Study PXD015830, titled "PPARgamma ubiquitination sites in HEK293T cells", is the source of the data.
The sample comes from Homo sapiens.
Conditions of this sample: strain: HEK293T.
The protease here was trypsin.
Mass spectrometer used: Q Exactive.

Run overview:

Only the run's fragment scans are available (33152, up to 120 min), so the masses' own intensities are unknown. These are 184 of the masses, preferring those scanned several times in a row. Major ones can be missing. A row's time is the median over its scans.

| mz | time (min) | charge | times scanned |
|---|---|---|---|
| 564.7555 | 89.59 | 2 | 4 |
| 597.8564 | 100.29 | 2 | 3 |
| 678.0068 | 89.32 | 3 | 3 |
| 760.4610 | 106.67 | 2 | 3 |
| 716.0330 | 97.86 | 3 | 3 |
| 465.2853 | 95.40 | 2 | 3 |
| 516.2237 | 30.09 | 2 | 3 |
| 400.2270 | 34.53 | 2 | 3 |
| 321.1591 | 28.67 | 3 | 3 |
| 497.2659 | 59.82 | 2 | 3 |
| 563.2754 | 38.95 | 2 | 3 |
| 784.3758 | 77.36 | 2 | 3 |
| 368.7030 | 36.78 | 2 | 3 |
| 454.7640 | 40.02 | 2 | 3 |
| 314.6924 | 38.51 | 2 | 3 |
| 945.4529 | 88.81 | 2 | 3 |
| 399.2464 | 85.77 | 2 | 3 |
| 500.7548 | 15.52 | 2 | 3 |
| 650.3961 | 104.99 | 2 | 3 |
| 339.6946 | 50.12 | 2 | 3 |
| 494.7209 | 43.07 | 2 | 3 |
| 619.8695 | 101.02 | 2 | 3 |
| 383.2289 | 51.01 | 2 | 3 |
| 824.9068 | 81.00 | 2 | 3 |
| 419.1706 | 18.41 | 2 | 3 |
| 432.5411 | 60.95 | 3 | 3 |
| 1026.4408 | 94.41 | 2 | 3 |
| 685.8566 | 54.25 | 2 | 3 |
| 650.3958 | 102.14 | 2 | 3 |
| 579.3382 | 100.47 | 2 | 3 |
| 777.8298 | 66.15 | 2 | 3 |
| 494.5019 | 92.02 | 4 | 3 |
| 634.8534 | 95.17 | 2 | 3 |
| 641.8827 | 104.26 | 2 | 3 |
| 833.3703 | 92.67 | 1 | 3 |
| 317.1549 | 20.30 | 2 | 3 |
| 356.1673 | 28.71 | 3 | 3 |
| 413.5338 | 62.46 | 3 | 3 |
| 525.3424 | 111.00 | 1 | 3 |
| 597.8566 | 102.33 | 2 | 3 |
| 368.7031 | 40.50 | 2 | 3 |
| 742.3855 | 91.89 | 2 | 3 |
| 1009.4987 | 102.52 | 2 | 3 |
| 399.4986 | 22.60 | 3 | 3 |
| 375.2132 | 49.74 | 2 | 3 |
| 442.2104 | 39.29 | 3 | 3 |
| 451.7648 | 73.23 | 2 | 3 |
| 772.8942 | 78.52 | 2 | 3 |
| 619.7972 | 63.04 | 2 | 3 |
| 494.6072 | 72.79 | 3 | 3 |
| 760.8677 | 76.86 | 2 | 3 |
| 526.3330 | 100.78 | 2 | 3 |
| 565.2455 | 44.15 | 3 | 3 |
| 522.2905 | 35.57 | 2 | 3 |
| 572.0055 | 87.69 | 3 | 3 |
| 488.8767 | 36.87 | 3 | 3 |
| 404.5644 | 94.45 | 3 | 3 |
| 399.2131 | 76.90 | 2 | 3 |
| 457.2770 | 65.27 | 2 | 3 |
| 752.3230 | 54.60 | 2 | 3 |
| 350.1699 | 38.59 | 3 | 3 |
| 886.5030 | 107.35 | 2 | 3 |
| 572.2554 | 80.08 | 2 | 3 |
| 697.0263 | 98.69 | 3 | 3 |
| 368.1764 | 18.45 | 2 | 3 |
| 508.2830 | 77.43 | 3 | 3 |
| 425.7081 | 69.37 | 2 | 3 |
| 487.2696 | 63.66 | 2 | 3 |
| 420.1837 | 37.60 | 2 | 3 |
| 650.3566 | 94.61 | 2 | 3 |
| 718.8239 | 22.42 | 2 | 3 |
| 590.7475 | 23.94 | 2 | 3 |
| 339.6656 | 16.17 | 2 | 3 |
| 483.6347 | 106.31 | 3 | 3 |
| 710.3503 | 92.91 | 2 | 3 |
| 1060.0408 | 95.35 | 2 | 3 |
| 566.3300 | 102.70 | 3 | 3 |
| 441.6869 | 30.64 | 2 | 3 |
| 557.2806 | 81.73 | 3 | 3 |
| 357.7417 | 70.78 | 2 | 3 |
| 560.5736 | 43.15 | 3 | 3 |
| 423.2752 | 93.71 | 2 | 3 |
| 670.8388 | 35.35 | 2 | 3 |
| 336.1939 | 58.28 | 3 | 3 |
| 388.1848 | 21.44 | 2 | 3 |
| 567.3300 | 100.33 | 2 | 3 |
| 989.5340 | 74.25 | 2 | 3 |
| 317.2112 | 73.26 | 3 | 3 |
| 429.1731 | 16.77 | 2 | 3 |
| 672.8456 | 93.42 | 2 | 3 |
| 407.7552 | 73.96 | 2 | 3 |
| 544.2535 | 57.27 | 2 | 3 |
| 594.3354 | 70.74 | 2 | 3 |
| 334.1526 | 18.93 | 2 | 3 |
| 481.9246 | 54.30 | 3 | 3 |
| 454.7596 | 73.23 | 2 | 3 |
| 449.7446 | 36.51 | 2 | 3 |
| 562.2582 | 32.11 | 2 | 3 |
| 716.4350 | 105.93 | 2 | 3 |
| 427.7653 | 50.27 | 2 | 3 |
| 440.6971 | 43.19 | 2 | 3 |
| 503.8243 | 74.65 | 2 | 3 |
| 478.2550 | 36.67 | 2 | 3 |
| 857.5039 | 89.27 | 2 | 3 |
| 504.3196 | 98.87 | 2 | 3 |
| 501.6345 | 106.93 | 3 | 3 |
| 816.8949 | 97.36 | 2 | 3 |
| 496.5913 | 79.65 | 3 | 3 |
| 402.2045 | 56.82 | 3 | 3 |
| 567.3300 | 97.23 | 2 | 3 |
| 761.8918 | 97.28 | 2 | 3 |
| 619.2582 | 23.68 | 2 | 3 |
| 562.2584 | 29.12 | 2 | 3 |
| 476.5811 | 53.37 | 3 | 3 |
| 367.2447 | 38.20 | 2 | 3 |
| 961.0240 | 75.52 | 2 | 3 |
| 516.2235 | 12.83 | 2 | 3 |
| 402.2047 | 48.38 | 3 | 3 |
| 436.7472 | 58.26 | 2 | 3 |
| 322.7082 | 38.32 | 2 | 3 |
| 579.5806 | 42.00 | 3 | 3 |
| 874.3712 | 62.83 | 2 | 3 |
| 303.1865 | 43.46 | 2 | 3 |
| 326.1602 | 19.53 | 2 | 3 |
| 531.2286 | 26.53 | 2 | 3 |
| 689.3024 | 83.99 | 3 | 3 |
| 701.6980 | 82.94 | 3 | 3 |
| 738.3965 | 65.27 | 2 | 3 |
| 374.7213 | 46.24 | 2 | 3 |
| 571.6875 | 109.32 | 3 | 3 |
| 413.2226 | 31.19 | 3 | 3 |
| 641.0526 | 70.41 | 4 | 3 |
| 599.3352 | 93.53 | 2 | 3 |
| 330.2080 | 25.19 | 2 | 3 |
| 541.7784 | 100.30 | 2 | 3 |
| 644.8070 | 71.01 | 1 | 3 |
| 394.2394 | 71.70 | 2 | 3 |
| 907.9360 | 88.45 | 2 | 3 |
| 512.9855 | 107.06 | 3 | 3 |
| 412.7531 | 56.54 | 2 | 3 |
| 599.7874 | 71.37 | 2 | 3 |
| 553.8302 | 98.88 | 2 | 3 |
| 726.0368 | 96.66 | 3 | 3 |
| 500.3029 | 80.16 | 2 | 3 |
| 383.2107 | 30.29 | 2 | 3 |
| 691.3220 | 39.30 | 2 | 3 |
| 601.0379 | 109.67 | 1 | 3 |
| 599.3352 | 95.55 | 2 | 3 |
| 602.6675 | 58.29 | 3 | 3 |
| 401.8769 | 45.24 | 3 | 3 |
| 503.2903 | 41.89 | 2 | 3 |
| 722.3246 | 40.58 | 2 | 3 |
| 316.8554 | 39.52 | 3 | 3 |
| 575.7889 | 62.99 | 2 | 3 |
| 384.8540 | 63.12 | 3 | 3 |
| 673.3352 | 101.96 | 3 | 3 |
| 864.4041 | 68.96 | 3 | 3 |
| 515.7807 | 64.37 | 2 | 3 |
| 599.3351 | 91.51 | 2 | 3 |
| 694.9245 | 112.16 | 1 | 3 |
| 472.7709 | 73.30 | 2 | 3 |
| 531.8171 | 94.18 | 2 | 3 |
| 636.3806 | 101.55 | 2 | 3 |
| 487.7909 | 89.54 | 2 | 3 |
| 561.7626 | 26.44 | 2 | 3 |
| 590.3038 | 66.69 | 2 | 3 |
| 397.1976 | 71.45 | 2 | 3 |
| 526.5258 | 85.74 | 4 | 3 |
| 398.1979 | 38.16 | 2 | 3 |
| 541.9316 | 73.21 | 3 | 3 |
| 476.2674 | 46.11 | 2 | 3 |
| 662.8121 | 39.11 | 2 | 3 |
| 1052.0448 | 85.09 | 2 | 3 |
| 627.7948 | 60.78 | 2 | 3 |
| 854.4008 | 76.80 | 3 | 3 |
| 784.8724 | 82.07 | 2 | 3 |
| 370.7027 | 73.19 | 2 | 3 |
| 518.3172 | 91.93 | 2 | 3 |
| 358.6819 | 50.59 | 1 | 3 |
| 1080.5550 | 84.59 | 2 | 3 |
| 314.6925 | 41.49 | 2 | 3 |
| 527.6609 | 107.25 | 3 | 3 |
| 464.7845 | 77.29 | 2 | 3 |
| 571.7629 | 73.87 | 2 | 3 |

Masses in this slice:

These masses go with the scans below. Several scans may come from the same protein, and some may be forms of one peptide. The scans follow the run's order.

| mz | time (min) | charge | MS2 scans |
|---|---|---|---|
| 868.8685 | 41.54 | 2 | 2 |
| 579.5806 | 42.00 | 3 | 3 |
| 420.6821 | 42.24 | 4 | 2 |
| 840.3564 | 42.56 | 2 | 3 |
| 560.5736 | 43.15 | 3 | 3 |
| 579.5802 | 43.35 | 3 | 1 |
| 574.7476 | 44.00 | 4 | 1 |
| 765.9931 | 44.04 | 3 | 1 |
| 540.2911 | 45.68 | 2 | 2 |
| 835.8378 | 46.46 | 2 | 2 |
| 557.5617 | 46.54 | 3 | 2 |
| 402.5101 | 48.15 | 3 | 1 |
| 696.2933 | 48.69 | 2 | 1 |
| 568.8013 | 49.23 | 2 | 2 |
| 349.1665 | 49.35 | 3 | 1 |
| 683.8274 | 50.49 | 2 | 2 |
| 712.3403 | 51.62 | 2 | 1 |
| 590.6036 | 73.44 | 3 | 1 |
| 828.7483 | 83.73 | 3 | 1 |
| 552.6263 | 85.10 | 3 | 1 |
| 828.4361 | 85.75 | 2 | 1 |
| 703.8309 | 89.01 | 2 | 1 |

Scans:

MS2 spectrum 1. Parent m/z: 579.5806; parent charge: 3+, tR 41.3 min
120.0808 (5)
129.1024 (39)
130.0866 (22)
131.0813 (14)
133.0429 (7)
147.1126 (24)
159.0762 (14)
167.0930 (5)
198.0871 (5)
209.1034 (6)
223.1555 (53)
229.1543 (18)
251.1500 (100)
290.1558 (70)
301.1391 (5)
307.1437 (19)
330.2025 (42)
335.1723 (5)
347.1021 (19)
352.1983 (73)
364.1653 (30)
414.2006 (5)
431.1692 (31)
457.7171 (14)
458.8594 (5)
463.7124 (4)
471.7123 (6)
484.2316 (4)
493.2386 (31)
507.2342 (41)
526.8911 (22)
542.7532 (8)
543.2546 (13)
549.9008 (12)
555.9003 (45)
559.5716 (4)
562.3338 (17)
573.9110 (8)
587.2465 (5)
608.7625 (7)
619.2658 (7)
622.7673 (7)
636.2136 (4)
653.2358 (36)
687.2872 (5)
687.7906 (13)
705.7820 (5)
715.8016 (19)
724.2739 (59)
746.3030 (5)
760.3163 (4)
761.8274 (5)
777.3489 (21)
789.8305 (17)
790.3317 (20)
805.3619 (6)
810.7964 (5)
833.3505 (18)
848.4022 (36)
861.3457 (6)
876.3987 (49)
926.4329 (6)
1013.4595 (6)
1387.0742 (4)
Top candidate: ASGFH[Carbamidomethyl]YGVHAC[Carbamidomethyl]EGC[Carbamidomethyl]K
Conf.: 60%
Source protein: Peroxisome proliferator-activated receptor gamma (PPARG, P37231) (or a close relative), if the peptide is right
Matched peaks:
147.1126,y1
307.1437,y2
364.1653,y3
653.2358,y5
724.2739,y6
861.3457,y7
431.1692,y7^2
687.7906,y11^2
789.8305,y13^2
526.8911,y13^3
833.3505,y14^2
555.9003,y14^3
159.0762,b2
876.3987,b8
1013.4595,b9
507.2342,b9^2
542.7532,b10^2
622.7673,b11^2
687.2872,b12^2
715.8016,b13^2
129.1024,y1-H2O
130.0866,y1-NH3
636.2136,y5-NH3
198.0871,b3-H2O
131.0813,a2
848.4022,a8
573.9110,prec-NH3^3
347.1021,int C[Carbamidomethyl]EG
120.0808,imm F
133.0429,imm C(cam)
790.3317,y13^2 13C

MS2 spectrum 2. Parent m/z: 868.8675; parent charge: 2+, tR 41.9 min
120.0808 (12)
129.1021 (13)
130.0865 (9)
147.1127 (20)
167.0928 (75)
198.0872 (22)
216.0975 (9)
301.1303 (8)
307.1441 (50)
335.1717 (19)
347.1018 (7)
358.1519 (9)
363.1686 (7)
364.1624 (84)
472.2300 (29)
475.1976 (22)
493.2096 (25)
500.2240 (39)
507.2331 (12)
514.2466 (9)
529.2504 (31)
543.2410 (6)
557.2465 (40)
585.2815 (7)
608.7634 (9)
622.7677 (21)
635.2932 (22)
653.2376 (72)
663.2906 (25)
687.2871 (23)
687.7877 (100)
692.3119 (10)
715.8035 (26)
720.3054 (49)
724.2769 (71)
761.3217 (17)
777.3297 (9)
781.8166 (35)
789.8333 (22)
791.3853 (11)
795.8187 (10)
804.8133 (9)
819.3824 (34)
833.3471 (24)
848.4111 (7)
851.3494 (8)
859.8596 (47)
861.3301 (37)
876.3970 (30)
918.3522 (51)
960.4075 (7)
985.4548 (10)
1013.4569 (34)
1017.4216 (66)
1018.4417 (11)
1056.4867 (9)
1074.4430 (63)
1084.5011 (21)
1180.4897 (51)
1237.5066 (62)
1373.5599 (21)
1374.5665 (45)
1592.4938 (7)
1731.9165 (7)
Top candidate: ASGFH[Carbamidomethyl]YGVHAC[Carbamidomethyl]EGC[Carbamidomethyl]K
Conf.: 50%
Other contenders: ASGFHYGVH[Carbamidomethyl]AC[Carbamidomethyl]EGC[Carbamidomethyl]K, probability 20%
The fragments leave the site open.
Source protein: Peroxisome proliferator-activated receptor gamma (PPARG, P37231) (or a close relative), if the peptide is right
Matched peaks (best match):
147.1127,y1
307.1441,y2
364.1624,y3
493.2096,y4
653.2376,y5
724.2769,y6
861.3301,y7
960.4075,y8
1017.4216,y9
1180.4897,y10
1374.5665,y11
687.7877,y11^2
761.3217,y12^2
789.8333,y13^2
833.3471,y14^2
216.0975,b3
363.1686,b4
557.2465,b5
720.3054,b6
777.3297,b7
876.3970,b8
1013.4569,b9
507.2331,b9^2
1084.5011,b10
622.7677,b11^2
1373.5599,b12
687.2871,b12^2
715.8035,b13^2
795.8187,b14^2
129.1021,y1-H2O
130.0865,y1-NH3
475.1976,y4-H2O
198.0872,b3-H2O
335.1717,a4
529.2504,a5
692.3119,a6
859.8596,prec-H2O^2
347.1018,int C[Carbamidomethyl]EG
358.1519,int H[Carbamidomethyl]Y
120.0808,imm F

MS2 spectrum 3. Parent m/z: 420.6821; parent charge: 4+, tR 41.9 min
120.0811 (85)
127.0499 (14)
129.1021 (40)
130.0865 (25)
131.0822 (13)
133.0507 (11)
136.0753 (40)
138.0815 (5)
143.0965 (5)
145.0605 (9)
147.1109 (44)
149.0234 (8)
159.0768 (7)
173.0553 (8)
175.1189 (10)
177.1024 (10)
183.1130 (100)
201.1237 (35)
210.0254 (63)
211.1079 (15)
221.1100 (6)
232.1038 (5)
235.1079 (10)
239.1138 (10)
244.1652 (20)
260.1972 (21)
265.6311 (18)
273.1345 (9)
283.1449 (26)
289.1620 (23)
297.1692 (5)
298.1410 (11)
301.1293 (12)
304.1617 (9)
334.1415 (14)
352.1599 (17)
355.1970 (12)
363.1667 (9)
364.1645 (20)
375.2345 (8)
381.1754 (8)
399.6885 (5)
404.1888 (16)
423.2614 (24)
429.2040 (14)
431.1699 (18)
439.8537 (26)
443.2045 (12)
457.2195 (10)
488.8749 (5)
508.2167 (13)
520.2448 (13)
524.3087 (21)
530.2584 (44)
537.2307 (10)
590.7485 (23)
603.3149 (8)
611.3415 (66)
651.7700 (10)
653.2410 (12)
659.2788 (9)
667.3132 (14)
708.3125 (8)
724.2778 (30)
Top candidate: ASGFHYGVHAC[Carbamidomethyl]EGC[Carbamidomethyl]K
Conf.: 99%
Source protein: Peroxisome proliferator-activated receptor gamma (PPARG, P37231) (or a close relative)
Matched peaks:
147.1109,y1
364.1645,y3
653.2410,y5
724.2778,y6
431.1699,y7^2
590.7485,y10^2
659.2788,y11^2
439.8537,y11^3
488.8749,y12^3
159.0768,b2
363.1667,b4
129.1021,y1-H2O
130.0865,y1-NH3
131.0822,a2
457.2195,int HYGV
120.0811,imm F
136.0753,imm Y

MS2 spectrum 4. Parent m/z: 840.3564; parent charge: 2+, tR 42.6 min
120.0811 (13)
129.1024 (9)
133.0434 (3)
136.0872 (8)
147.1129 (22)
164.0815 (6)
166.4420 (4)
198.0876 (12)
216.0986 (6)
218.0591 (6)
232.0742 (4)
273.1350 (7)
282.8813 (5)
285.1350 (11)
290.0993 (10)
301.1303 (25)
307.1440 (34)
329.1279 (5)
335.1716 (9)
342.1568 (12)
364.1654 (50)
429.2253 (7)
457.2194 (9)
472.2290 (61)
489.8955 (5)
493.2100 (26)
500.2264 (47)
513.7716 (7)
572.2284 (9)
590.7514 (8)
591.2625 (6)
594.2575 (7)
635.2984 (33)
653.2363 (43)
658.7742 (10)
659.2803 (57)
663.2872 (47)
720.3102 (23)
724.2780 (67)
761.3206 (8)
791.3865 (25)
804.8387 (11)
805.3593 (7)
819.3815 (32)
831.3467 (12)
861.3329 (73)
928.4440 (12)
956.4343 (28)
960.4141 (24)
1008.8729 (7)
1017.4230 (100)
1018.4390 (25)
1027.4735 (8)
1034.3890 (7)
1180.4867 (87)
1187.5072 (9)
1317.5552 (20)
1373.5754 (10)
Same neutral mass as scan 3, in a different charge state. Recurring here: scan 3's y1, y3, y5, y6, y10^2 and y11^2.
Top candidate: ASGFHYGVHAC[Carbamidomethyl]EGC[Carbamidomethyl]K
Conf.: 99%
Source protein: Peroxisome proliferator-activated receptor gamma (PPARG, P37231) (or a close relative)
Matched peaks:
147.1129,y1
307.1440,y2
364.1654,y3
493.2100,y4
653.2363,y5
724.2780,y6
861.3329,y7
960.4141,y8
1017.4230,y9
1180.4867,y10
590.7514,y10^2
1317.5552,y11
659.2803,y11^2
761.3206,y13^2
804.8387,y14^2
216.0986,b3
500.2264,b5
663.2872,b6
720.3102,b7
819.3815,b8
956.4343,b9
1027.4735,b10
1187.5072,b11
594.2575,b11^2
658.7742,b12^2
1373.5754,b13
129.1024,y1-H2O
198.0876,b3-H2O
472.2290,a5
635.2984,a6
791.3865,a8
928.4440,a9
831.3467,prec-H2O^2
218.0591,int GC[Carbamidomethyl]
232.0742,int AC[Carbamidomethyl]
273.1350,int HY-CO
285.1350,int FH
301.1303,int HY
342.1568,int GFH
457.2194,int HYGV
120.0811,imm F
133.0434,imm C(cam)

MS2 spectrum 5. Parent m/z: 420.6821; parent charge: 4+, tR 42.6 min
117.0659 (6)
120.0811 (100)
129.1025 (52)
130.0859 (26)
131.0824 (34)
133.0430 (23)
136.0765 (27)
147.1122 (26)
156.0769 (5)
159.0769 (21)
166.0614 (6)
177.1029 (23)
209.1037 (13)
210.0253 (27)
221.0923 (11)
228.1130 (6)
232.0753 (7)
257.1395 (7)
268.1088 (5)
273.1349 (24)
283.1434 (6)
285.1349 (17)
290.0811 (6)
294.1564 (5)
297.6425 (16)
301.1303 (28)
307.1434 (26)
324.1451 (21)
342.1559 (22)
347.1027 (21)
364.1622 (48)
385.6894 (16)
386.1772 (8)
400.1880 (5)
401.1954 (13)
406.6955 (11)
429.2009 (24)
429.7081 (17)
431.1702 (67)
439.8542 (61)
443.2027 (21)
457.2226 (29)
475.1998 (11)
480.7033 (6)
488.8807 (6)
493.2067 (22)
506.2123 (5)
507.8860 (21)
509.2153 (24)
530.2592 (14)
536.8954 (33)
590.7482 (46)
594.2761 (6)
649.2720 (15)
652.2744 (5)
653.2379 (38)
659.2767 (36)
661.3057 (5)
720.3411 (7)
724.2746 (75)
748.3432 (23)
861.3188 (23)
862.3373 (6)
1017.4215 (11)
The same precursor as scan 3. The peaks in common include scan 3's y3, y5, y6, y7^2, y10^2, y11^2, y11^3 and y12^3.
Top candidate: ASGFHYGVHAC[Carbamidomethyl]EGC[Carbamidomethyl]K
Conf.: 99%
Source protein: Peroxisome proliferator-activated receptor gamma (PPARG, P37231) (or a close relative)
Matched peaks:
147.1122,y1
307.1434,y2
364.1622,y3
493.2067,y4
653.2379,y5
724.2746,y6
431.1702,y7^2
480.7033,y8^2
1017.4215,y9
509.2153,y9^2
590.7482,y10^2
659.2767,y11^2
439.8542,y11^3
488.8807,y12^3
507.8860,y13^3
536.8954,y14^3
159.0769,b2
129.1025,y1-H2O
130.0859,y1-NH3
475.1998,y4-H2O
131.0824,a2
209.1037,int HA
221.0923,int YG
232.0753,int AC[Carbamidomethyl]
257.1395,int FH-CO
273.1349,int HY-CO
285.1349,int FH
290.0811,int C[Carbamidomethyl]E
294.1564,int GVH
301.1303,int HY
342.1559,int GFH
347.1027,int C[Carbamidomethyl]EG
457.2226,int HYGV
120.0811,imm F
133.0430,imm C(cam)
136.0765,imm Y

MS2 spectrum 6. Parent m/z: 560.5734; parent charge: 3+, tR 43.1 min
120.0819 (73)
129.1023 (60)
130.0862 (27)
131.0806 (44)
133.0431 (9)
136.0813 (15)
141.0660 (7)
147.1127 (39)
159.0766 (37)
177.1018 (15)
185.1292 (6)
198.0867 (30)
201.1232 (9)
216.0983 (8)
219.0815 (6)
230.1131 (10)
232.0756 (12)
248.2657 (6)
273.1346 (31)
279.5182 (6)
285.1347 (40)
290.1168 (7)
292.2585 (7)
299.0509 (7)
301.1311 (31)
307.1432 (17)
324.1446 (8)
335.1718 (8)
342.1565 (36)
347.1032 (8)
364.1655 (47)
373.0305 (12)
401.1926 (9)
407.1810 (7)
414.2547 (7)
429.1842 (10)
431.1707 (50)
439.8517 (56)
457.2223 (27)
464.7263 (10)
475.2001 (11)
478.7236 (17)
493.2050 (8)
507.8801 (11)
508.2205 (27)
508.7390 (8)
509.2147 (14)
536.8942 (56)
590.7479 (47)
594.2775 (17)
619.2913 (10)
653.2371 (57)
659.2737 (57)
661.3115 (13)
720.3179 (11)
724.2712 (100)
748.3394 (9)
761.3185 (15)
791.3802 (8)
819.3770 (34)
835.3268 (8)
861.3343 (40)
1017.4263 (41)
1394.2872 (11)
Same neutral mass as scan 4, in a different charge state. The peaks in common include scan 4's y4, y5, y6, y7, y9, y10^2, y11^2 and y13^2.
Top candidate: ASGFHYGVHAC[Carbamidomethyl]EGC[Carbamidomethyl]K
Conf.: 99%
Source protein: Peroxisome proliferator-activated receptor gamma (PPARG, P37231) (or a close relative)
Matched peaks:
147.1127,y1
307.1432,y2
364.1655,y3
493.2050,y4
653.2371,y5
724.2712,y6
861.3343,y7
431.1707,y7^2
1017.4263,y9
509.2147,y9^2
590.7479,y10^2
659.2737,y11^2
761.3185,y13^2
507.8801,y13^3
536.8942,y14^3
159.0766,b2
216.0983,b3
720.3179,b7
819.3770,b8
478.7236,b9^2
129.1023,y1-H2O
130.0862,y1-NH3
290.1168,y2-NH3
475.2001,y4-H2O
141.0660,b2-H2O
198.0867,b3-H2O
401.1926,b8-H2O^2
131.0806,a2
791.3802,a8
232.0756,int AC[Carbamidomethyl]
273.1346,int HY-CO
285.1347,int FH
301.1311,int HY
342.1565,int GFH
347.1032,int C[Carbamidomethyl]EG
457.2223,int HYGV
120.0819,imm F
133.0431,imm C(cam)

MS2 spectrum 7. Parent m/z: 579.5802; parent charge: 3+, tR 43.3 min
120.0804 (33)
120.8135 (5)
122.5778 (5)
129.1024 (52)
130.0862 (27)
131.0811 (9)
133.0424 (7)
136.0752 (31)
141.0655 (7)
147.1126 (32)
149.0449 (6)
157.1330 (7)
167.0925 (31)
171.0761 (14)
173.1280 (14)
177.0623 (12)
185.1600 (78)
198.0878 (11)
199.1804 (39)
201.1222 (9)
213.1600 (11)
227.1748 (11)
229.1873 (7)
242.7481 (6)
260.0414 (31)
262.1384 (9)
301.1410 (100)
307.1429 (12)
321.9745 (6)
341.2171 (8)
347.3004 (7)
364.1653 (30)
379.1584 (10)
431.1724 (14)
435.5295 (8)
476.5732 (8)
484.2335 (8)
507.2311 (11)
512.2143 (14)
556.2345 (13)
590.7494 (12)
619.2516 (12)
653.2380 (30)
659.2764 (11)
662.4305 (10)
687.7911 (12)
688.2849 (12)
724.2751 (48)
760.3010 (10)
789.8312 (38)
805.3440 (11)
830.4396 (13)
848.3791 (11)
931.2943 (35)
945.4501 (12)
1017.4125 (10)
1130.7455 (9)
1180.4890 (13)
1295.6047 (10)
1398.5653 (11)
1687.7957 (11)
Relative to scan 3, this peptide measures about 57.02 Da heavier. Shared peaks include scan 3's y1, y3, y5, y6, y7^2 and y10^2. Moved by the same mass, divided by the ion's charge: scan 3's y11^2 to 687.7911.
Top candidate: ASGFH[Carbamidomethyl]YGVHAC[Carbamidomethyl]EGC[Carbamidomethyl]K
Conf.: 75%
Source protein: Peroxisome proliferator-activated receptor gamma (PPARG, P37231) (or a close relative), if the peptide is right
Matched peaks:
147.1126,y1
307.1429,y2
364.1653,y3
653.2380,y5
724.2751,y6
431.1724,y7^2
1180.4890,y10
590.7494,y10^2
687.7911,y11^2
789.8312,y13^2
507.2311,b9^2
129.1024,y1-H2O
130.0862,y1-NH3
141.0655,b2-H2O
198.0878,b3-H2O
131.0811,a2
120.0804,imm F
133.0424,imm C(cam)
136.0752,imm Y

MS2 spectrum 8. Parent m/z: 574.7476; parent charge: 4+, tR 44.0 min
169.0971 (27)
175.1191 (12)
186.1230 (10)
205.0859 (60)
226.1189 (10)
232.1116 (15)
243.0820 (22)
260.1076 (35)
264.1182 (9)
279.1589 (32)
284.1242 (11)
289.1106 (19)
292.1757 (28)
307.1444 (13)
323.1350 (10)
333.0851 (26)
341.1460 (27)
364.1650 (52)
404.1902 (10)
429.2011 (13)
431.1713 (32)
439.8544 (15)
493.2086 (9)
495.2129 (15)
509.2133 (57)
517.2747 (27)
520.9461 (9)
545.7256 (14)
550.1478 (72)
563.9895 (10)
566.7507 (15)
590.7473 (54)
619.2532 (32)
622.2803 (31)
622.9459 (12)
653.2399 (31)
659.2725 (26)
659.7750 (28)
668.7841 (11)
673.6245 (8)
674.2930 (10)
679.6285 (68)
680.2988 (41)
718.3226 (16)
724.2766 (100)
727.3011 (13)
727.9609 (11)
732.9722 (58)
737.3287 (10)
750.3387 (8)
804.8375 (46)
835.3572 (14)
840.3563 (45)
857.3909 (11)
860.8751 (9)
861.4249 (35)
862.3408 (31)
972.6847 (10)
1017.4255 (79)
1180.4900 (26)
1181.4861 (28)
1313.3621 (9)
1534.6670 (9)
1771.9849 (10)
Top candidate: VC[Carbamidomethyl]GDK[Carbamidomethyl]ASGFHYGVHAC[Carbamidomethyl]EGC[Carbamidomethyl]K
Conf.: 40%
Other contenders: VC[Carbamidomethyl]GD[Carbamidomethyl]KASGFHYGVHAC[Carbamidomethyl]EGC[Carbamidomethyl]K, probability 35%
The fragments leave the site open.
Source protein: Peroxisome proliferator-activated receptor gamma (PPARG, P37231) (or a close relative), if the peptide is right
Matched peaks (best match):
307.1444,y2
364.1650,y3
493.2086,y4
653.2399,y5
724.2766,y6
431.1713,y7^2
1017.4255,y9
509.2133,y9^2
1180.4900,y10
590.7473,y10^2
659.2725,y11^2
439.8544,y11^3
804.8375,y14^2
840.3563,y15^2
622.2803,y16^3
679.6285,y18^3
732.9722,y19^3
260.1076,b2
718.3226,b13^2
232.1116,a2
333.0851,int C[Carbamidomethyl]GD
659.7750,y11^2 13C
1181.4861,y10 13C

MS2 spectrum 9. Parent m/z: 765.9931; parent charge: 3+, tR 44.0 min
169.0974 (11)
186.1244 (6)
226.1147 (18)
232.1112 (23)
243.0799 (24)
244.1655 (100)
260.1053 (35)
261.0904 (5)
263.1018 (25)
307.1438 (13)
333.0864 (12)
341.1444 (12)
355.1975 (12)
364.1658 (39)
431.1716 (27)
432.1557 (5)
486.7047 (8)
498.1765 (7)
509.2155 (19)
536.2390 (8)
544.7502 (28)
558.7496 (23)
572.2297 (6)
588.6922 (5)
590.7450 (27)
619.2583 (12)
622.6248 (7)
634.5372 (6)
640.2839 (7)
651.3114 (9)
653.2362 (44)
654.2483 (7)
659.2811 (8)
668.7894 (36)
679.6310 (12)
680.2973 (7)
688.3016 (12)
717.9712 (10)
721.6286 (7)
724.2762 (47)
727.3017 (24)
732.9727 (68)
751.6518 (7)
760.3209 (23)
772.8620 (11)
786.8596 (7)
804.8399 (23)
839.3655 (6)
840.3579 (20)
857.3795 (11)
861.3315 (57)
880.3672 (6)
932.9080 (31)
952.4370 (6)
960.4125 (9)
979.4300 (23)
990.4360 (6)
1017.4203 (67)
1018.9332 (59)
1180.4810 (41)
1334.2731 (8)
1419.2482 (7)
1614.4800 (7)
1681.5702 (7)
Compared with scan 3, this peptide measures about 616.26 Da heavier. Recurring here: scan 3's y3, y5, y6, y7^2, y10^2 and y11^2. Moved by the same mass: scan 3's b4 to 979.4300 (b9 here).
Top candidate: VC[Carbamidomethyl]GDK[Carbamidomethyl]ASGFHYGVHAC[Carbamidomethyl]EGC[Carbamidomethyl]K
Conf.: 85%
Source protein: Peroxisome proliferator-activated receptor gamma (PPARG, P37231) (or a close relative)
Matched peaks:
307.1438,y2
364.1658,y3
653.2362,y5
724.2762,y6
861.3315,y7
431.1716,y7^2
960.4125,y8
1017.4203,y9
509.2155,y9^2
1180.4810,y10
590.7450,y10^2
659.2811,y11^2
804.8399,y14^2
840.3579,y15^2
932.9080,y16^2
990.4360,y17^2
1018.9332,y18^2
679.6310,y18^3
732.9727,y19^3
260.1053,b2
432.1557,b4
688.3016,b6
979.4300,b9
558.7496,b10^2
640.2839,b11^2
668.7894,b12^2
786.8596,b14^2
232.1112,a2
760.3209,prec-NH3^3
333.0864,int C[Carbamidomethyl]GD
498.1765,int HAC[Carbamidomethyl]E

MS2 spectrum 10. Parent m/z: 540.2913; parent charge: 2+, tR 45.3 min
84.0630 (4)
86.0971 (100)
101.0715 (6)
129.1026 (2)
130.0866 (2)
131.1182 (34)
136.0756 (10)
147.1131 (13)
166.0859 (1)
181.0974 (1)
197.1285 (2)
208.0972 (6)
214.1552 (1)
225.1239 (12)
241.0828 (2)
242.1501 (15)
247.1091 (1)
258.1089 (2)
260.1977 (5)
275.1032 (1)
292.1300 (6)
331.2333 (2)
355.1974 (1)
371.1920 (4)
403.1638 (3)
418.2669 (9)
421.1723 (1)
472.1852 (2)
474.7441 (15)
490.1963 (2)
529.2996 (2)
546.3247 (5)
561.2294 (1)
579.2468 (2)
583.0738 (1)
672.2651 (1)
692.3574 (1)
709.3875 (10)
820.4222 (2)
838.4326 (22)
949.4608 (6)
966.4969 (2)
Top candidate: LQEYQSAIK
Conf.: 99%
Source protein: Peroxisome proliferator-activated receptor gamma (PPARG, P37231)
Matched peaks:
147.1131,y1
260.1977,y2
331.2333,y3
418.2669,y4
546.3247,y5
709.3875,y6
355.1974,y6^2
838.4326,y7
966.4969,y8
242.1501,b2
371.1920,b3
129.1026,y1-H2O
130.0866,y1-NH3
529.2996,y5-NH3
692.3574,y6-NH3
820.4222,y7-H2O
949.4608,y8-NH3
474.7441,y8-H2O^2
225.1239,b2-NH3
214.1552,a2
258.1089,int QE
292.1300,int YQ
403.1638,int QEY-H2O
421.1723,int QEY
86.0971,imm L/I
101.0715,imm Q
136.0756,imm Y

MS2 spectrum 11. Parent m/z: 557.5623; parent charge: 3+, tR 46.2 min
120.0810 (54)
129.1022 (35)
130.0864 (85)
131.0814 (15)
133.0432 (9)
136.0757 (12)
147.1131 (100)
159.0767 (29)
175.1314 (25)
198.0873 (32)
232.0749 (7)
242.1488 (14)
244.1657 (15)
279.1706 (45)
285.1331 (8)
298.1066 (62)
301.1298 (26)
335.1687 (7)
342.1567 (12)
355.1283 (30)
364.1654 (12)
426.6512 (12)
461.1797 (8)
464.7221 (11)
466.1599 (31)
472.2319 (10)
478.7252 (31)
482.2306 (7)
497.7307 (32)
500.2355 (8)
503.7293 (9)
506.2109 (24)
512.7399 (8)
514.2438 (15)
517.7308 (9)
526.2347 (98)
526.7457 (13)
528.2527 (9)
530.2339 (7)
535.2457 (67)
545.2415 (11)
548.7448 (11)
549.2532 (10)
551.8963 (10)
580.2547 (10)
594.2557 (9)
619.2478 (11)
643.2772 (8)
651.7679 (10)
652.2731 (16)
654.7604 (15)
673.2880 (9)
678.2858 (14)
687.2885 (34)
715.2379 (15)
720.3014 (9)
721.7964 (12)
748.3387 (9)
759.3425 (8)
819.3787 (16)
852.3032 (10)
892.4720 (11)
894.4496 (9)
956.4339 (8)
Against scan 4, the neutral mass is about 9.03 Da lighter. Shared peaks include that scan's b8, b9, b11^2 and y1. Moved by the same mass, divided by the ion's charge: scan 4's y2 to 298.1066, y3 to 355.1283, y6 to 715.2379, y7 to 852.3032, y11^2 to 654.7604.
Top candidate: ASGFHYGVHAC[Carbamidomethyl]EGC[Trioxidation]K
Conf.: 90%
Source protein: Peroxisome proliferator-activated receptor gamma (PPARG, P37231) (or a close relative)
Matched peaks:
147.1131,y1
298.1066,y2
355.1283,y3
715.2379,y6
852.3032,y7
426.6512,y7^2
654.7604,y11^2
159.0767,b2
819.3787,b8
956.4339,b9
478.7252,b9^2
514.2438,b10^2
594.2557,b11^2
687.2885,b13^2
129.1022,y1-H2O
130.0864,y1-NH3
466.1599,y4-H2O
198.0873,b3-H2O
678.2858,b13-H2O^2
131.0814,a2
232.0749,int AC[Carbamidomethyl]
285.1331,int FH
301.1298,int HY
342.1567,int GFH
120.0810,imm F
133.0432,imm C(cam)
136.0757,imm Y

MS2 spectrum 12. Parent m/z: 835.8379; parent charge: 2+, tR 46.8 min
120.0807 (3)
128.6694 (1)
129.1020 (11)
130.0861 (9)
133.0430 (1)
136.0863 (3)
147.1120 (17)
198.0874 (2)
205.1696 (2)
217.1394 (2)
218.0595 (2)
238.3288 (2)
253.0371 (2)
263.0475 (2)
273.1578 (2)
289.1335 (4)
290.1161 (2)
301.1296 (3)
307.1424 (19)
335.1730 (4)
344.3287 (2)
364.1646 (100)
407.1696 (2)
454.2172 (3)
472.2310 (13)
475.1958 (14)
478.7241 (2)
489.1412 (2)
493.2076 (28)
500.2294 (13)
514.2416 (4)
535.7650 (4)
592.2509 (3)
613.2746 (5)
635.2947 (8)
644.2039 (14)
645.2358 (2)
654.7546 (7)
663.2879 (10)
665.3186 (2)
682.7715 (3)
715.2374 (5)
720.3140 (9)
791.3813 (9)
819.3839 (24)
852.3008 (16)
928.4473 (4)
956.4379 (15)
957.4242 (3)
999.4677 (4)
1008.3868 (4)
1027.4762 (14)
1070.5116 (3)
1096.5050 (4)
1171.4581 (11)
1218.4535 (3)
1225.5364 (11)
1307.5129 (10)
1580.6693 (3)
The same neutral mass as scan 11, in a different charge state. A modification may sit on another residue here, which would move the fragments between the two sites. The peaks in common include that scan's b8, b9, b9^2, b10^2, y1, y6, y7 and y11^2.
Top candidate: ASGFHYGVHAC[Trioxidation]EGC[Carbamidomethyl]K
Conf.: 90%
Source protein: Peroxisome proliferator-activated receptor gamma (PPARG, P37231) (or a close relative)
Matched peaks:
147.1120,y1
307.1424,y2
364.1646,y3
493.2076,y4
644.2039,y5
715.2374,y6
852.3008,y7
1008.3868,y9
1171.4581,y10
654.7546,y11^2
500.2294,b5
663.2879,b6
720.3140,b7
819.3839,b8
956.4379,b9
478.7241,b9^2
1027.4762,b10
514.2416,b10^2
1307.5129,b12
682.7715,b13^2
129.1020,y1-H2O
130.0861,y1-NH3
289.1335,y2-H2O
290.1161,y2-NH3
475.1958,y4-H2O
198.0874,b3-H2O
472.2310,a5
635.2947,a6
791.3813,a8
928.4473,a9
218.0595,int GC[Carbamidomethyl]
301.1296,int HY
489.1412,int HAC[Trioxidation]E
120.0807,imm F
133.0430,imm C(cam)

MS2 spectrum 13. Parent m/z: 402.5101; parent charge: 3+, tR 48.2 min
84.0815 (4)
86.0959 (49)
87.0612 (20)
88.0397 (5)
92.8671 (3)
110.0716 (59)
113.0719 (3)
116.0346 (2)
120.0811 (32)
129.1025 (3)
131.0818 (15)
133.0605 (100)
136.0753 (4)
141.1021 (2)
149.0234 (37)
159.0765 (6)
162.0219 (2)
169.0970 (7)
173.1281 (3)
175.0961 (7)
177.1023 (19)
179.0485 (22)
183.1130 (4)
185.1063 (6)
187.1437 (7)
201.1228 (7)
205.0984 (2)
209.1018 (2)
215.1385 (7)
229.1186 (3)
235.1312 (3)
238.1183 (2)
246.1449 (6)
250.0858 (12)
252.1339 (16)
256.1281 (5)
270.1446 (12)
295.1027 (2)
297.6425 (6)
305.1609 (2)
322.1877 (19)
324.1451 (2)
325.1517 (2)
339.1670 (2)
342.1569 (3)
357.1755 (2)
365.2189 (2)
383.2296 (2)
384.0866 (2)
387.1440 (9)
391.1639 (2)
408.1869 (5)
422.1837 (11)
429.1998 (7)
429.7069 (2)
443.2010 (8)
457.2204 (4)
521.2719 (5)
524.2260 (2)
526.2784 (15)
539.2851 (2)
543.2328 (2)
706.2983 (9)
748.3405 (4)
Compared with scan 4, the neutral mass is about 474.19 Da lighter. Moved by the same mass: that scan's y5 to 179.0485 (y1 here), y6 to 250.0858 (y2 here), y7 to 387.1440 (y3 here), y9 to 543.2328 (y5 here), y10 to 706.2983 (y6 here).
Top candidate: ASGFHYGVHAC[Carbamidomethyl]
Conf.: 95%
Source protein: Peroxisome proliferator-activated receptor gamma (PPARG, P37231) (or a close relative)
Matched peaks:
179.0485,y1
250.0858,y2
387.1440,y3
543.2328,y5
706.2983,y6
422.1837,y7^2
524.2260,y9^2
159.0765,b2
131.0818,a2
342.1569,int GFH
457.2204,int HYGV
110.0716,imm H
120.0811,imm F
136.0753,imm Y

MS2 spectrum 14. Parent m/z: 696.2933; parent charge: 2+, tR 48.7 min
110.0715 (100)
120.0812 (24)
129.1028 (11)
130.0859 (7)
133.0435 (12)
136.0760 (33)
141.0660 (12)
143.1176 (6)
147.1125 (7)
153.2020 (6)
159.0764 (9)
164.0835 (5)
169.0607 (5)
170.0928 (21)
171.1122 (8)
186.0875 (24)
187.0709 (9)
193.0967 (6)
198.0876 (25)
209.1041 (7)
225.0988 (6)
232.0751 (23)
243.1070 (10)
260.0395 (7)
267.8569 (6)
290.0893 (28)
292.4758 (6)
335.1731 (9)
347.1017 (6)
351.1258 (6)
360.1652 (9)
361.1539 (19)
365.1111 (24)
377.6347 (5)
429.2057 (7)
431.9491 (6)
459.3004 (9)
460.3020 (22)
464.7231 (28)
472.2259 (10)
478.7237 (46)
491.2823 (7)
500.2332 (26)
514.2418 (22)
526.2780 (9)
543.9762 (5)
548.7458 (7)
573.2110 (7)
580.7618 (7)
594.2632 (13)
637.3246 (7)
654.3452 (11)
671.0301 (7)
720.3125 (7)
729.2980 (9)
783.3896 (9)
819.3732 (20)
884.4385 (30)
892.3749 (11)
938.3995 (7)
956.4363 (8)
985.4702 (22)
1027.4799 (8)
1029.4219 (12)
Compared with scan 13, this peptide measures about 186.06 Da heavier. The peaks in common include that scan's b2. Shifted by that mass: that scan's y1 to 365.1111 (y3 here), y3 to 573.2110 (y5 here), y5 to 729.2980 (y7 here), y6 to 892.3749 (y8 here).
Top candidate: ASGFHYGVHAC[Carbamidomethyl]EG
Conf.: 99%
Source protein: Peroxisome proliferator-activated receptor gamma (PPARG, P37231) (or a close relative)
Matched peaks:
365.1111,y3
573.2110,y5
729.2980,y7
892.3749,y8
1029.4219,y9
159.0764,b2
500.2332,b5
720.3125,b7
819.3732,b8
956.4363,b9
478.7237,b9^2
1027.4799,b10
514.2418,b10^2
594.2632,b11^2
187.0709,y2-H2O
347.1017,y3-H2O
141.0660,b2-H2O
198.0876,b3-H2O
209.1041,int HA
232.0751,int AC[Carbamidomethyl]
110.0715,imm H
120.0812,imm F
133.0435,imm C(cam)
136.0760,imm Y

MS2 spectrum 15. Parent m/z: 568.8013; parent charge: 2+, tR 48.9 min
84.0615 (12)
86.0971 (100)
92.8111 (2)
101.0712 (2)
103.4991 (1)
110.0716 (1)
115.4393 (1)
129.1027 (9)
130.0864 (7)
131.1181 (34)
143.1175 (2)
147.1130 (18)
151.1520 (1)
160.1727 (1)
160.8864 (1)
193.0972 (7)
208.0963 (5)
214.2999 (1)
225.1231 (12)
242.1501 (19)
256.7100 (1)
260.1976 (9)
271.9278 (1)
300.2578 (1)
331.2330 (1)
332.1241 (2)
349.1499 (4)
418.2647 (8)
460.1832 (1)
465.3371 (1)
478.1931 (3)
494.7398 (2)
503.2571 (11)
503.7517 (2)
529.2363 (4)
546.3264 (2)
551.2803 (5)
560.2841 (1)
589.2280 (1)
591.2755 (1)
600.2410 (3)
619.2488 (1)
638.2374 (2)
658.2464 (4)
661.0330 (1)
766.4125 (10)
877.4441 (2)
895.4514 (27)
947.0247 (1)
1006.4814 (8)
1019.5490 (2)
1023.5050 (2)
Top candidate: LQE[Carbamidomethyl]YQSAIK
Conf.: 35%
Source protein: Peroxisome proliferator-activated receptor gamma (PPARG, P37231), if the peptide is right
Matched peaks:
147.1130,y1
260.1976,y2
331.2330,y3
418.2647,y4
546.3264,y5
895.4514,y7
1023.5050,y8
242.1501,b2
591.2755,b4
129.1027,y1-H2O
130.0864,y1-NH3
877.4441,y7-H2O
1006.4814,y8-NH3
503.2571,y8-H2O^2
503.7517,y8-NH3^2
225.1231,b2-NH3
560.2841,prec-NH3^2
460.1832,int QE[Carbamidomethyl]Y-H2O
478.1931,int QE[Carbamidomethyl]Y
86.0971,imm L/I
101.0712,imm Q

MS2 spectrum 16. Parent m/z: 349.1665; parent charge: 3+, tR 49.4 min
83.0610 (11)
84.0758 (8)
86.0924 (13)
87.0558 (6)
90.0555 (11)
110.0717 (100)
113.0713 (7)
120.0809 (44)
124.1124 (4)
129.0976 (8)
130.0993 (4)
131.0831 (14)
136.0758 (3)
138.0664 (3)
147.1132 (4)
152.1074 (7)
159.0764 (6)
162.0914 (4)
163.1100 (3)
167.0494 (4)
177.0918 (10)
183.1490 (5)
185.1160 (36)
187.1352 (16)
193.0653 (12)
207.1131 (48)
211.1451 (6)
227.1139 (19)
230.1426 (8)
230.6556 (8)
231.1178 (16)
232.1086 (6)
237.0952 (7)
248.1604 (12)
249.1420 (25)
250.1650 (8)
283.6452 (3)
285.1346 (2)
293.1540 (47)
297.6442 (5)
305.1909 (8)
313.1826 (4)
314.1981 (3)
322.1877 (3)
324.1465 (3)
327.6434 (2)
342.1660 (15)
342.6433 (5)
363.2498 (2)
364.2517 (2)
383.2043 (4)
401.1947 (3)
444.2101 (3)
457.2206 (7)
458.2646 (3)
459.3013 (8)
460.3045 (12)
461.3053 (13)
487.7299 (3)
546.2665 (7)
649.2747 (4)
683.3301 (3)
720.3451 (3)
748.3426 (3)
Against scan 13, this peptide measures about 160.03 Da lighter. Recurring here: that scan's b2. Shifted by that mass, divided by the ion's charge: that scan's y2 to 90.0555 (y1 here), y3 to 227.1139 (y2 here), y5 to 383.2043 (y4 here), y6 to 546.2665 (y5 here), y7^2 to 342.1660 (y6^2 here).
Top candidate: ASGFHYGVHA
Conf.: 90%
Source protein: Peroxisome proliferator-activated receptor gamma (PPARG, P37231) (or a close relative)
Matched peaks:
90.0555,y1
227.1139,y2
383.2043,y4
546.2665,y5
683.3301,y6
342.1660,y6^2
444.2101,y8^2
487.7299,y9^2
159.0764,b2
131.0831,a2
457.2206,int HYGV
110.0717,imm H
120.0809,imm F
136.0758,imm Y

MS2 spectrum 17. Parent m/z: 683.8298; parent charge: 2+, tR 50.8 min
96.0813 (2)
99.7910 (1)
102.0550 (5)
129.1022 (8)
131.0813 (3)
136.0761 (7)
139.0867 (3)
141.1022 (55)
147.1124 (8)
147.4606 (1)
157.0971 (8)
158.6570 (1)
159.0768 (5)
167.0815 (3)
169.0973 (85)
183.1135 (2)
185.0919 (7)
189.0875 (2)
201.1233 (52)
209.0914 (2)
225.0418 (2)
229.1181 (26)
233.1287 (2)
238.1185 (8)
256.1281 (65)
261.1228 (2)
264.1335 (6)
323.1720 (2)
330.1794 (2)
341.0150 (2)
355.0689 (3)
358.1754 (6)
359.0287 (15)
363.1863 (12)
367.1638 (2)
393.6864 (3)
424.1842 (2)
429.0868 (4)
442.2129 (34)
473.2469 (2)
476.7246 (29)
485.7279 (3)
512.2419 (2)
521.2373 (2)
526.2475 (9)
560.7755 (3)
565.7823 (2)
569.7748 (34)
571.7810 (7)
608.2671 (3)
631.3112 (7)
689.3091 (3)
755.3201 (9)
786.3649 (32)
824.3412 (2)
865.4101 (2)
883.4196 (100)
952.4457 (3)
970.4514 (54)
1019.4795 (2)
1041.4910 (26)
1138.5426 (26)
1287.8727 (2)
Top candidate: VEPASPPYYSEK
Conf.: 99%
Source protein: Peroxisome proliferator-activated receptor gamma (PPARG, P37231)
Matched peaks:
147.1124,y1
363.1863,y3
526.2475,y4
689.3091,y5
786.3649,y6
393.6864,y6^2
883.4196,y7
442.2129,y7^2
970.4514,y8
485.7279,y8^2
1041.4910,y9
1138.5426,y10
569.7748,y10^2
229.1181,b2
129.1022,y1-H2O
865.4101,y7-H2O
952.4457,y8-H2O
476.7246,y8-H2O^2
512.2419,y9-H2O^2
201.1233,a2
131.0813,int AS-CO
141.1022,int PA-CO
157.0971,int SP-CO
159.0768,int AS
167.0815,int SP-H2O
169.0973,int PA
185.0919,int SP
233.1287,int PY-CO
238.1185,int PAS-H2O
256.1281,int PAS
261.1228,int PY
358.1754,int PPY
424.1842,int PYY
521.2373,int PPYY
608.2671,int PPYYS
102.0550,imm E
136.0761,imm Y

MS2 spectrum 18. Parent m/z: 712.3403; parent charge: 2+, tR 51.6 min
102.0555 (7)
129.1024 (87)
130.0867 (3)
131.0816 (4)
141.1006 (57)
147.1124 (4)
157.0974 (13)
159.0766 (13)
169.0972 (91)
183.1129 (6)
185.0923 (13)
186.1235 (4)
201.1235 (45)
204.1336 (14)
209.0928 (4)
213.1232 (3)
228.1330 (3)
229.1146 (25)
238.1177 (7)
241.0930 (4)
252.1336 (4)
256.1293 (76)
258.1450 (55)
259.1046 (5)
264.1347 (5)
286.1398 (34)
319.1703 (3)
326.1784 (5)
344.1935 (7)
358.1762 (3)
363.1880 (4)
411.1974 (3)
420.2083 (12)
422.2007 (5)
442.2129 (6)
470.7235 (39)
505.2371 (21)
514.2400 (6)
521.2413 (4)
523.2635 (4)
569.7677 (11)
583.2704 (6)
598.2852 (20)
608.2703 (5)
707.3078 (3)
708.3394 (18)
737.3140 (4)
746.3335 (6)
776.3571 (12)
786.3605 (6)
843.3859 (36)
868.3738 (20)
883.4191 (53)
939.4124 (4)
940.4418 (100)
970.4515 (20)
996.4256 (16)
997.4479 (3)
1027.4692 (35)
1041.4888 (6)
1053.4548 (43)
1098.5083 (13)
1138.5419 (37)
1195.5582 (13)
Relative to scan 17, the neutral mass is about 57.02 Da heavier. Shared peaks include scan 17's b2 and y1. Moved by the same mass, divided by the ion's charge: scan 17's y3 to 420.2083, y4 to 583.2704, y5 to 746.3335, y6 to 843.3859, y6^2 to 422.2007.
Top candidate: VEPASPPYYSE[Carbamidomethyl]K
Conf.: 60%
Source protein: Peroxisome proliferator-activated receptor gamma (PPARG, P37231), if the peptide is right
Matched peaks:
147.1124,y1
420.2083,y3
583.2704,y4
746.3335,y5
843.3859,y6
422.2007,y6^2
940.4418,y7
470.7235,y7^2
1027.4692,y8
514.2400,y8^2
1098.5083,y9
1195.5582,y10
598.2852,y10^2
229.1146,b2
129.1024,y1-H2O
130.0867,y1-NH3
505.2371,y8-H2O^2
201.1235,a2
238.1177,int PAS-H2O
256.1293,int PAS
358.1762,int PPY
521.2413,int PPYY
608.2703,int PPYYS
102.0555,imm E

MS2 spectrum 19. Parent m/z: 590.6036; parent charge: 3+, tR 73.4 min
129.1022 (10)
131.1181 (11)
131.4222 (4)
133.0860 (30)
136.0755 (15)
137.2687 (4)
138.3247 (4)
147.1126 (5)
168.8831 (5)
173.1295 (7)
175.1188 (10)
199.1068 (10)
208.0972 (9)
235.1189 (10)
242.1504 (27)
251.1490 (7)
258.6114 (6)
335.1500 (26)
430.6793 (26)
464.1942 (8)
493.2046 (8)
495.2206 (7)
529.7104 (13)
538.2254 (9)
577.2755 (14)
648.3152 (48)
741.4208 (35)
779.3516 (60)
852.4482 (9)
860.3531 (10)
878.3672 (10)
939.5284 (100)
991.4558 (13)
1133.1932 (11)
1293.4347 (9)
Top candidate: PHEEPSNSLMAIEC[Carbamidomethyl]R
Conf.: 99%
Source protein: Peroxisome proliferator-activated receptor gamma (PPARG, P37231)
Matched peaks:
175.1188,y1
335.1500,y2
464.1942,y3
577.2755,y4
648.3152,y5
779.3516,y6
235.1189,b2
493.2046,b4
878.3672,b8
991.4558,b9
860.3531,b8-H2O
430.6793,b8-H2O^2

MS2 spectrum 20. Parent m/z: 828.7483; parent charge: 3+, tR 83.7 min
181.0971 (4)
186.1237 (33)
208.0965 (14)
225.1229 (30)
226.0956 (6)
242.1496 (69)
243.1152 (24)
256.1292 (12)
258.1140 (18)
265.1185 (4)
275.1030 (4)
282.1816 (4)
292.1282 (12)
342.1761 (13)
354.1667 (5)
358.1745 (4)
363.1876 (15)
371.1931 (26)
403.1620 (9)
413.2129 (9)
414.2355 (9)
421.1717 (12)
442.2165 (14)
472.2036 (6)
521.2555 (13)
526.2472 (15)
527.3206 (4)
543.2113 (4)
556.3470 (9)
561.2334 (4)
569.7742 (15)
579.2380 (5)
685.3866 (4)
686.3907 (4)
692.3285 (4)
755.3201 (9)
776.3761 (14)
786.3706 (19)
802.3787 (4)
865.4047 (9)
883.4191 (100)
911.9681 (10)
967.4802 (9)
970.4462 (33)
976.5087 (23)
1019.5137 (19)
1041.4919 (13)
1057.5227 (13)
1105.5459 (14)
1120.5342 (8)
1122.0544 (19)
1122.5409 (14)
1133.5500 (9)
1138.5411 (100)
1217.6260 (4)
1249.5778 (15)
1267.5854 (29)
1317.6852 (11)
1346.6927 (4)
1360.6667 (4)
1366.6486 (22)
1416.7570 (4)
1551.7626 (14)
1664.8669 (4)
Against scan 17, this peptide measures about 1117.58 Da heavier. Shared peaks include that scan's y4, y6, y7, y7^2, y8, y9, y10 and y10^2. Moved by the same mass: scan 17's b2 to 1346.6927 (b11 here).
Top candidate: LQEYQSAIK[Carbamidomethyl]VEPASPPYYSEK
Conf.: 90%
Source protein: Peroxisome proliferator-activated receptor gamma (PPARG, P37231)
Matched peaks:
363.1876,y3
526.2472,y4
786.3706,y6
883.4191,y7
442.2165,y7^2
970.4462,y8
1041.4919,y9
521.2555,y9^2
1138.5411,y10
569.7742,y10^2
1267.5854,y11
1366.6486,y12
1551.7626,y13
776.3761,y13^2
1664.8669,y14
911.9681,y16^2
1057.5227,y18^2
1122.0544,y19^2
242.1496,b2
371.1931,b3
1346.6927,b11
865.4047,y7-H2O
1120.5342,y10-H2O
1249.5778,y11-H2O
967.4802,y17-NH3^2
225.1229,b2-NH3
354.1667,b3-NH3
802.3787,b7-H2O
256.1292,int PAS
292.1282,int YQ
358.1745,int PPY
403.1620,int QEY-H2O
414.2355,int K[Carbamidomethyl]VE
421.1717,int QEY
527.3206,int IK[Carbamidomethyl]VE
543.2113,int YYSE

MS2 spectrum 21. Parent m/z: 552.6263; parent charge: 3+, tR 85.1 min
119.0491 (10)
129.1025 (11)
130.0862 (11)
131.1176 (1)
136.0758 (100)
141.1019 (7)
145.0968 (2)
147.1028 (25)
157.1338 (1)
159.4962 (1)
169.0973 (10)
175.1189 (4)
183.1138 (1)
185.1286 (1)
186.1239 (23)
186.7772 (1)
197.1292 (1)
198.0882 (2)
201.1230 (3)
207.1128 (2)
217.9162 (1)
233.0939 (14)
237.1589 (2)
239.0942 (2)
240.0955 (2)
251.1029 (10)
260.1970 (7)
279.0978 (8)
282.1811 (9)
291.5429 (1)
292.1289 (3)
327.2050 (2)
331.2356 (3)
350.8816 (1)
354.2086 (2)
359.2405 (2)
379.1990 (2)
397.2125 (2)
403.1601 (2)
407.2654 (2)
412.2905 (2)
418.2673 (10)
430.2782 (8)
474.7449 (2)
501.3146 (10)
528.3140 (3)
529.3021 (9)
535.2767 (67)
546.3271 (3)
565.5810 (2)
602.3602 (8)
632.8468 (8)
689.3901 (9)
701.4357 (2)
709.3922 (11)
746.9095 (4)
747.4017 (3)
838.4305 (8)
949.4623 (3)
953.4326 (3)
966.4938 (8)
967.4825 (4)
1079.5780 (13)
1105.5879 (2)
Compared with scan 10, the neutral mass is about 576.29 Da heavier. The peaks in common include that scan's y2, y3, y4, y5, y6, y7 and y8.
Top candidate: YDLK[Carbamidomethyl]LQEYQSAIK
Conf.: 90%
Source protein: Peroxisome proliferator-activated receptor gamma (PPARG, P37231)
Matched peaks:
260.1970,y2
331.2356,y3
418.2673,y4
546.3271,y5
709.3922,y6
838.4305,y7
966.4938,y8
1079.5780,y9
632.8468,y10^2
689.3901,y11^2
746.9095,y12^2
279.0978,b2
129.1025,y1-H2O
130.0862,y1-NH3
201.1230,y4-NH3^2
528.3140,y5-H2O
529.3021,y5-NH3
949.4623,y8-NH3
474.7449,y8-H2O^2
251.1029,a2
157.1338,int AI-CO
185.1286,int AI
292.1289,int YQ
412.2905,int LK[Carbamidomethyl]L
136.0758,imm Y

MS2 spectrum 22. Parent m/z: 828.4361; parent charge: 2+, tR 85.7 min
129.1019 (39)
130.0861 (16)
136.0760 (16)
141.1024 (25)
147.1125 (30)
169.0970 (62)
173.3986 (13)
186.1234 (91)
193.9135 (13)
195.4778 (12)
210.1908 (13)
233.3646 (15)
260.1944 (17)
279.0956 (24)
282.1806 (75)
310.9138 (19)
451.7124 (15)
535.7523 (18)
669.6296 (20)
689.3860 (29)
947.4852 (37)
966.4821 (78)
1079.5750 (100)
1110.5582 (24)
Same neutral mass as scan 21, in a different charge state. The peaks in common include scan 21's b2, y2, y8, y9 and y11^2.
Top candidate: YDLK[Carbamidomethyl]LQEYQSAIK
Conf.: 75%
Source protein: Peroxisome proliferator-activated receptor gamma (PPARG, P37231), if the peptide is right
Matched peaks:
147.1125,y1
260.1944,y2
966.4821,y8
1079.5750,y9
689.3860,y11^2
279.0956,b2
947.4852,b7
1110.5582,b8
129.1019,y1-H2O
130.0861,y1-NH3
136.0760,imm Y

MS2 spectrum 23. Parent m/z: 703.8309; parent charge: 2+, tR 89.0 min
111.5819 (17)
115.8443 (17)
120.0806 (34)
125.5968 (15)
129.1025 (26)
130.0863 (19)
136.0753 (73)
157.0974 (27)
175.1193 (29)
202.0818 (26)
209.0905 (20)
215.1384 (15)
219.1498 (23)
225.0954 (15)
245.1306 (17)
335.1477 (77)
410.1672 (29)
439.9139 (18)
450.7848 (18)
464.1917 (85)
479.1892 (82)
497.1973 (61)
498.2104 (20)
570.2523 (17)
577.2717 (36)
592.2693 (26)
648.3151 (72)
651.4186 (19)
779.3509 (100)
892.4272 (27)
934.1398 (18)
Relative to scan 19, the neutral mass is about 363.14 Da lighter. Shared peaks include scan 19's y1, y2, y3, y4, y5 and y6.
Top candidate: EPSNSLMAIEC[Carbamidomethyl]R
Conf.: 90%
Source protein: Peroxisome proliferator-activated receptor gamma (PPARG, P37231)
Matched peaks:
175.1193,y1
335.1477,y2
464.1917,y3
577.2717,y4
648.3151,y5
779.3509,y6
892.4272,y7
209.0905,b2-H2O
410.1672,b4-H2O
497.1973,b5-H2O
202.0818,int SN
245.1306,int LM

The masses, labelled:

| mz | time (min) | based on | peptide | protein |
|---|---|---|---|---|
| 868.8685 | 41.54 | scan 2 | ASGFH[Carbamidomethyl]YGVHAC[Carbamidomethyl]EGC[Carbamidomethyl]K (uncertain) | PPARG (or a close relative), if the peptide is right |
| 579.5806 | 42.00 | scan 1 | ASGFH[Carbamidomethyl]YGVHAC[Carbamidomethyl]EGC[Carbamidomethyl]K (uncertain) | PPARG (or a close relative), if the peptide is right |
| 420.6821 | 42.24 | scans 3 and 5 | ASGFHYGVHAC[Carbamidomethyl]EGC[Carbamidomethyl]K | PPARG (or a close relative) |
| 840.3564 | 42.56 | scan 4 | ASGFHYGVHAC[Carbamidomethyl]EGC[Carbamidomethyl]K | PPARG (or a close relative) |
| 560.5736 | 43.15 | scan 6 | ASGFHYGVHAC[Carbamidomethyl]EGC[Carbamidomethyl]K | PPARG (or a close relative) |
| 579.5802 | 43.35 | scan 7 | ASGFH[Carbamidomethyl]YGVHAC[Carbamidomethyl]EGC[Carbamidomethyl]K (uncertain) | PPARG (or a close relative), if the peptide is right |
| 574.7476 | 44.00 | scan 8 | VC[Carbamidomethyl]GDK[Carbamidomethyl]ASGFHYGVHAC[Carbamidomethyl]EGC[Carbamidomethyl]K (only a guess) | PPARG (or a close relative), if the peptide is right |
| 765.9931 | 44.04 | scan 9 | VC[Carbamidomethyl]GDK[Carbamidomethyl]ASGFHYGVHAC[Carbamidomethyl]EGC[Carbamidomethyl]K | PPARG (or a close relative) |
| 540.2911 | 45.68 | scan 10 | LQEYQSAIK | PPARG |
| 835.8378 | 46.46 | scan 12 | ASGFHYGVHAC[Trioxidation]EGC[Carbamidomethyl]K | PPARG (or a close relative) |
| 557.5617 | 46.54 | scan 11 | ASGFHYGVHAC[Carbamidomethyl]EGC[Trioxidation]K | PPARG (or a close relative) |
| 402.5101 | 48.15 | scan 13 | ASGFHYGVHAC[Carbamidomethyl] | PPARG (or a close relative) |
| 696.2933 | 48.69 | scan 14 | ASGFHYGVHAC[Carbamidomethyl]EG | PPARG (or a close relative) |
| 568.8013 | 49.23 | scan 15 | LQE[Carbamidomethyl]YQSAIK (only a guess) | PPARG, if the peptide is right |
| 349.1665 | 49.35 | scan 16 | ASGFHYGVHA | PPARG (or a close relative) |
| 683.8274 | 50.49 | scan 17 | VEPASPPYYSEK | PPARG |
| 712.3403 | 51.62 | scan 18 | VEPASPPYYSE[Carbamidomethyl]K (uncertain) | PPARG, if the peptide is right |
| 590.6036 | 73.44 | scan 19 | PHEEPSNSLMAIEC[Carbamidomethyl]R | PPARG |
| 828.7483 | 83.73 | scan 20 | LQEYQSAIK[Carbamidomethyl]VEPASPPYYSEK | PPARG |
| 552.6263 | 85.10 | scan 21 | YDLK[Carbamidomethyl]LQEYQSAIK | PPARG |
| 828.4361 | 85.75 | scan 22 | YDLK[Carbamidomethyl]LQEYQSAIK (uncertain) | PPARG, if the peptide is right |
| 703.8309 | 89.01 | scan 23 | EPSNSLMAIEC[Carbamidomethyl]R | PPARG |

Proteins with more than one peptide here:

- Scans 3, 4, 5, 6, 9, 10, 11, 12, 13, 14, 16, 17, 19, 20, 21 and 23: 11 peptides of Peroxisome proliferator-activated receptor gamma (PPARG, P37231). These scans cover residues 95-119 and 126-160 of its 505 residues. 5 of the peptides could also come from a close relative. Scans 1, 2, 7, 8, 15, 18 and 22 may belong here too.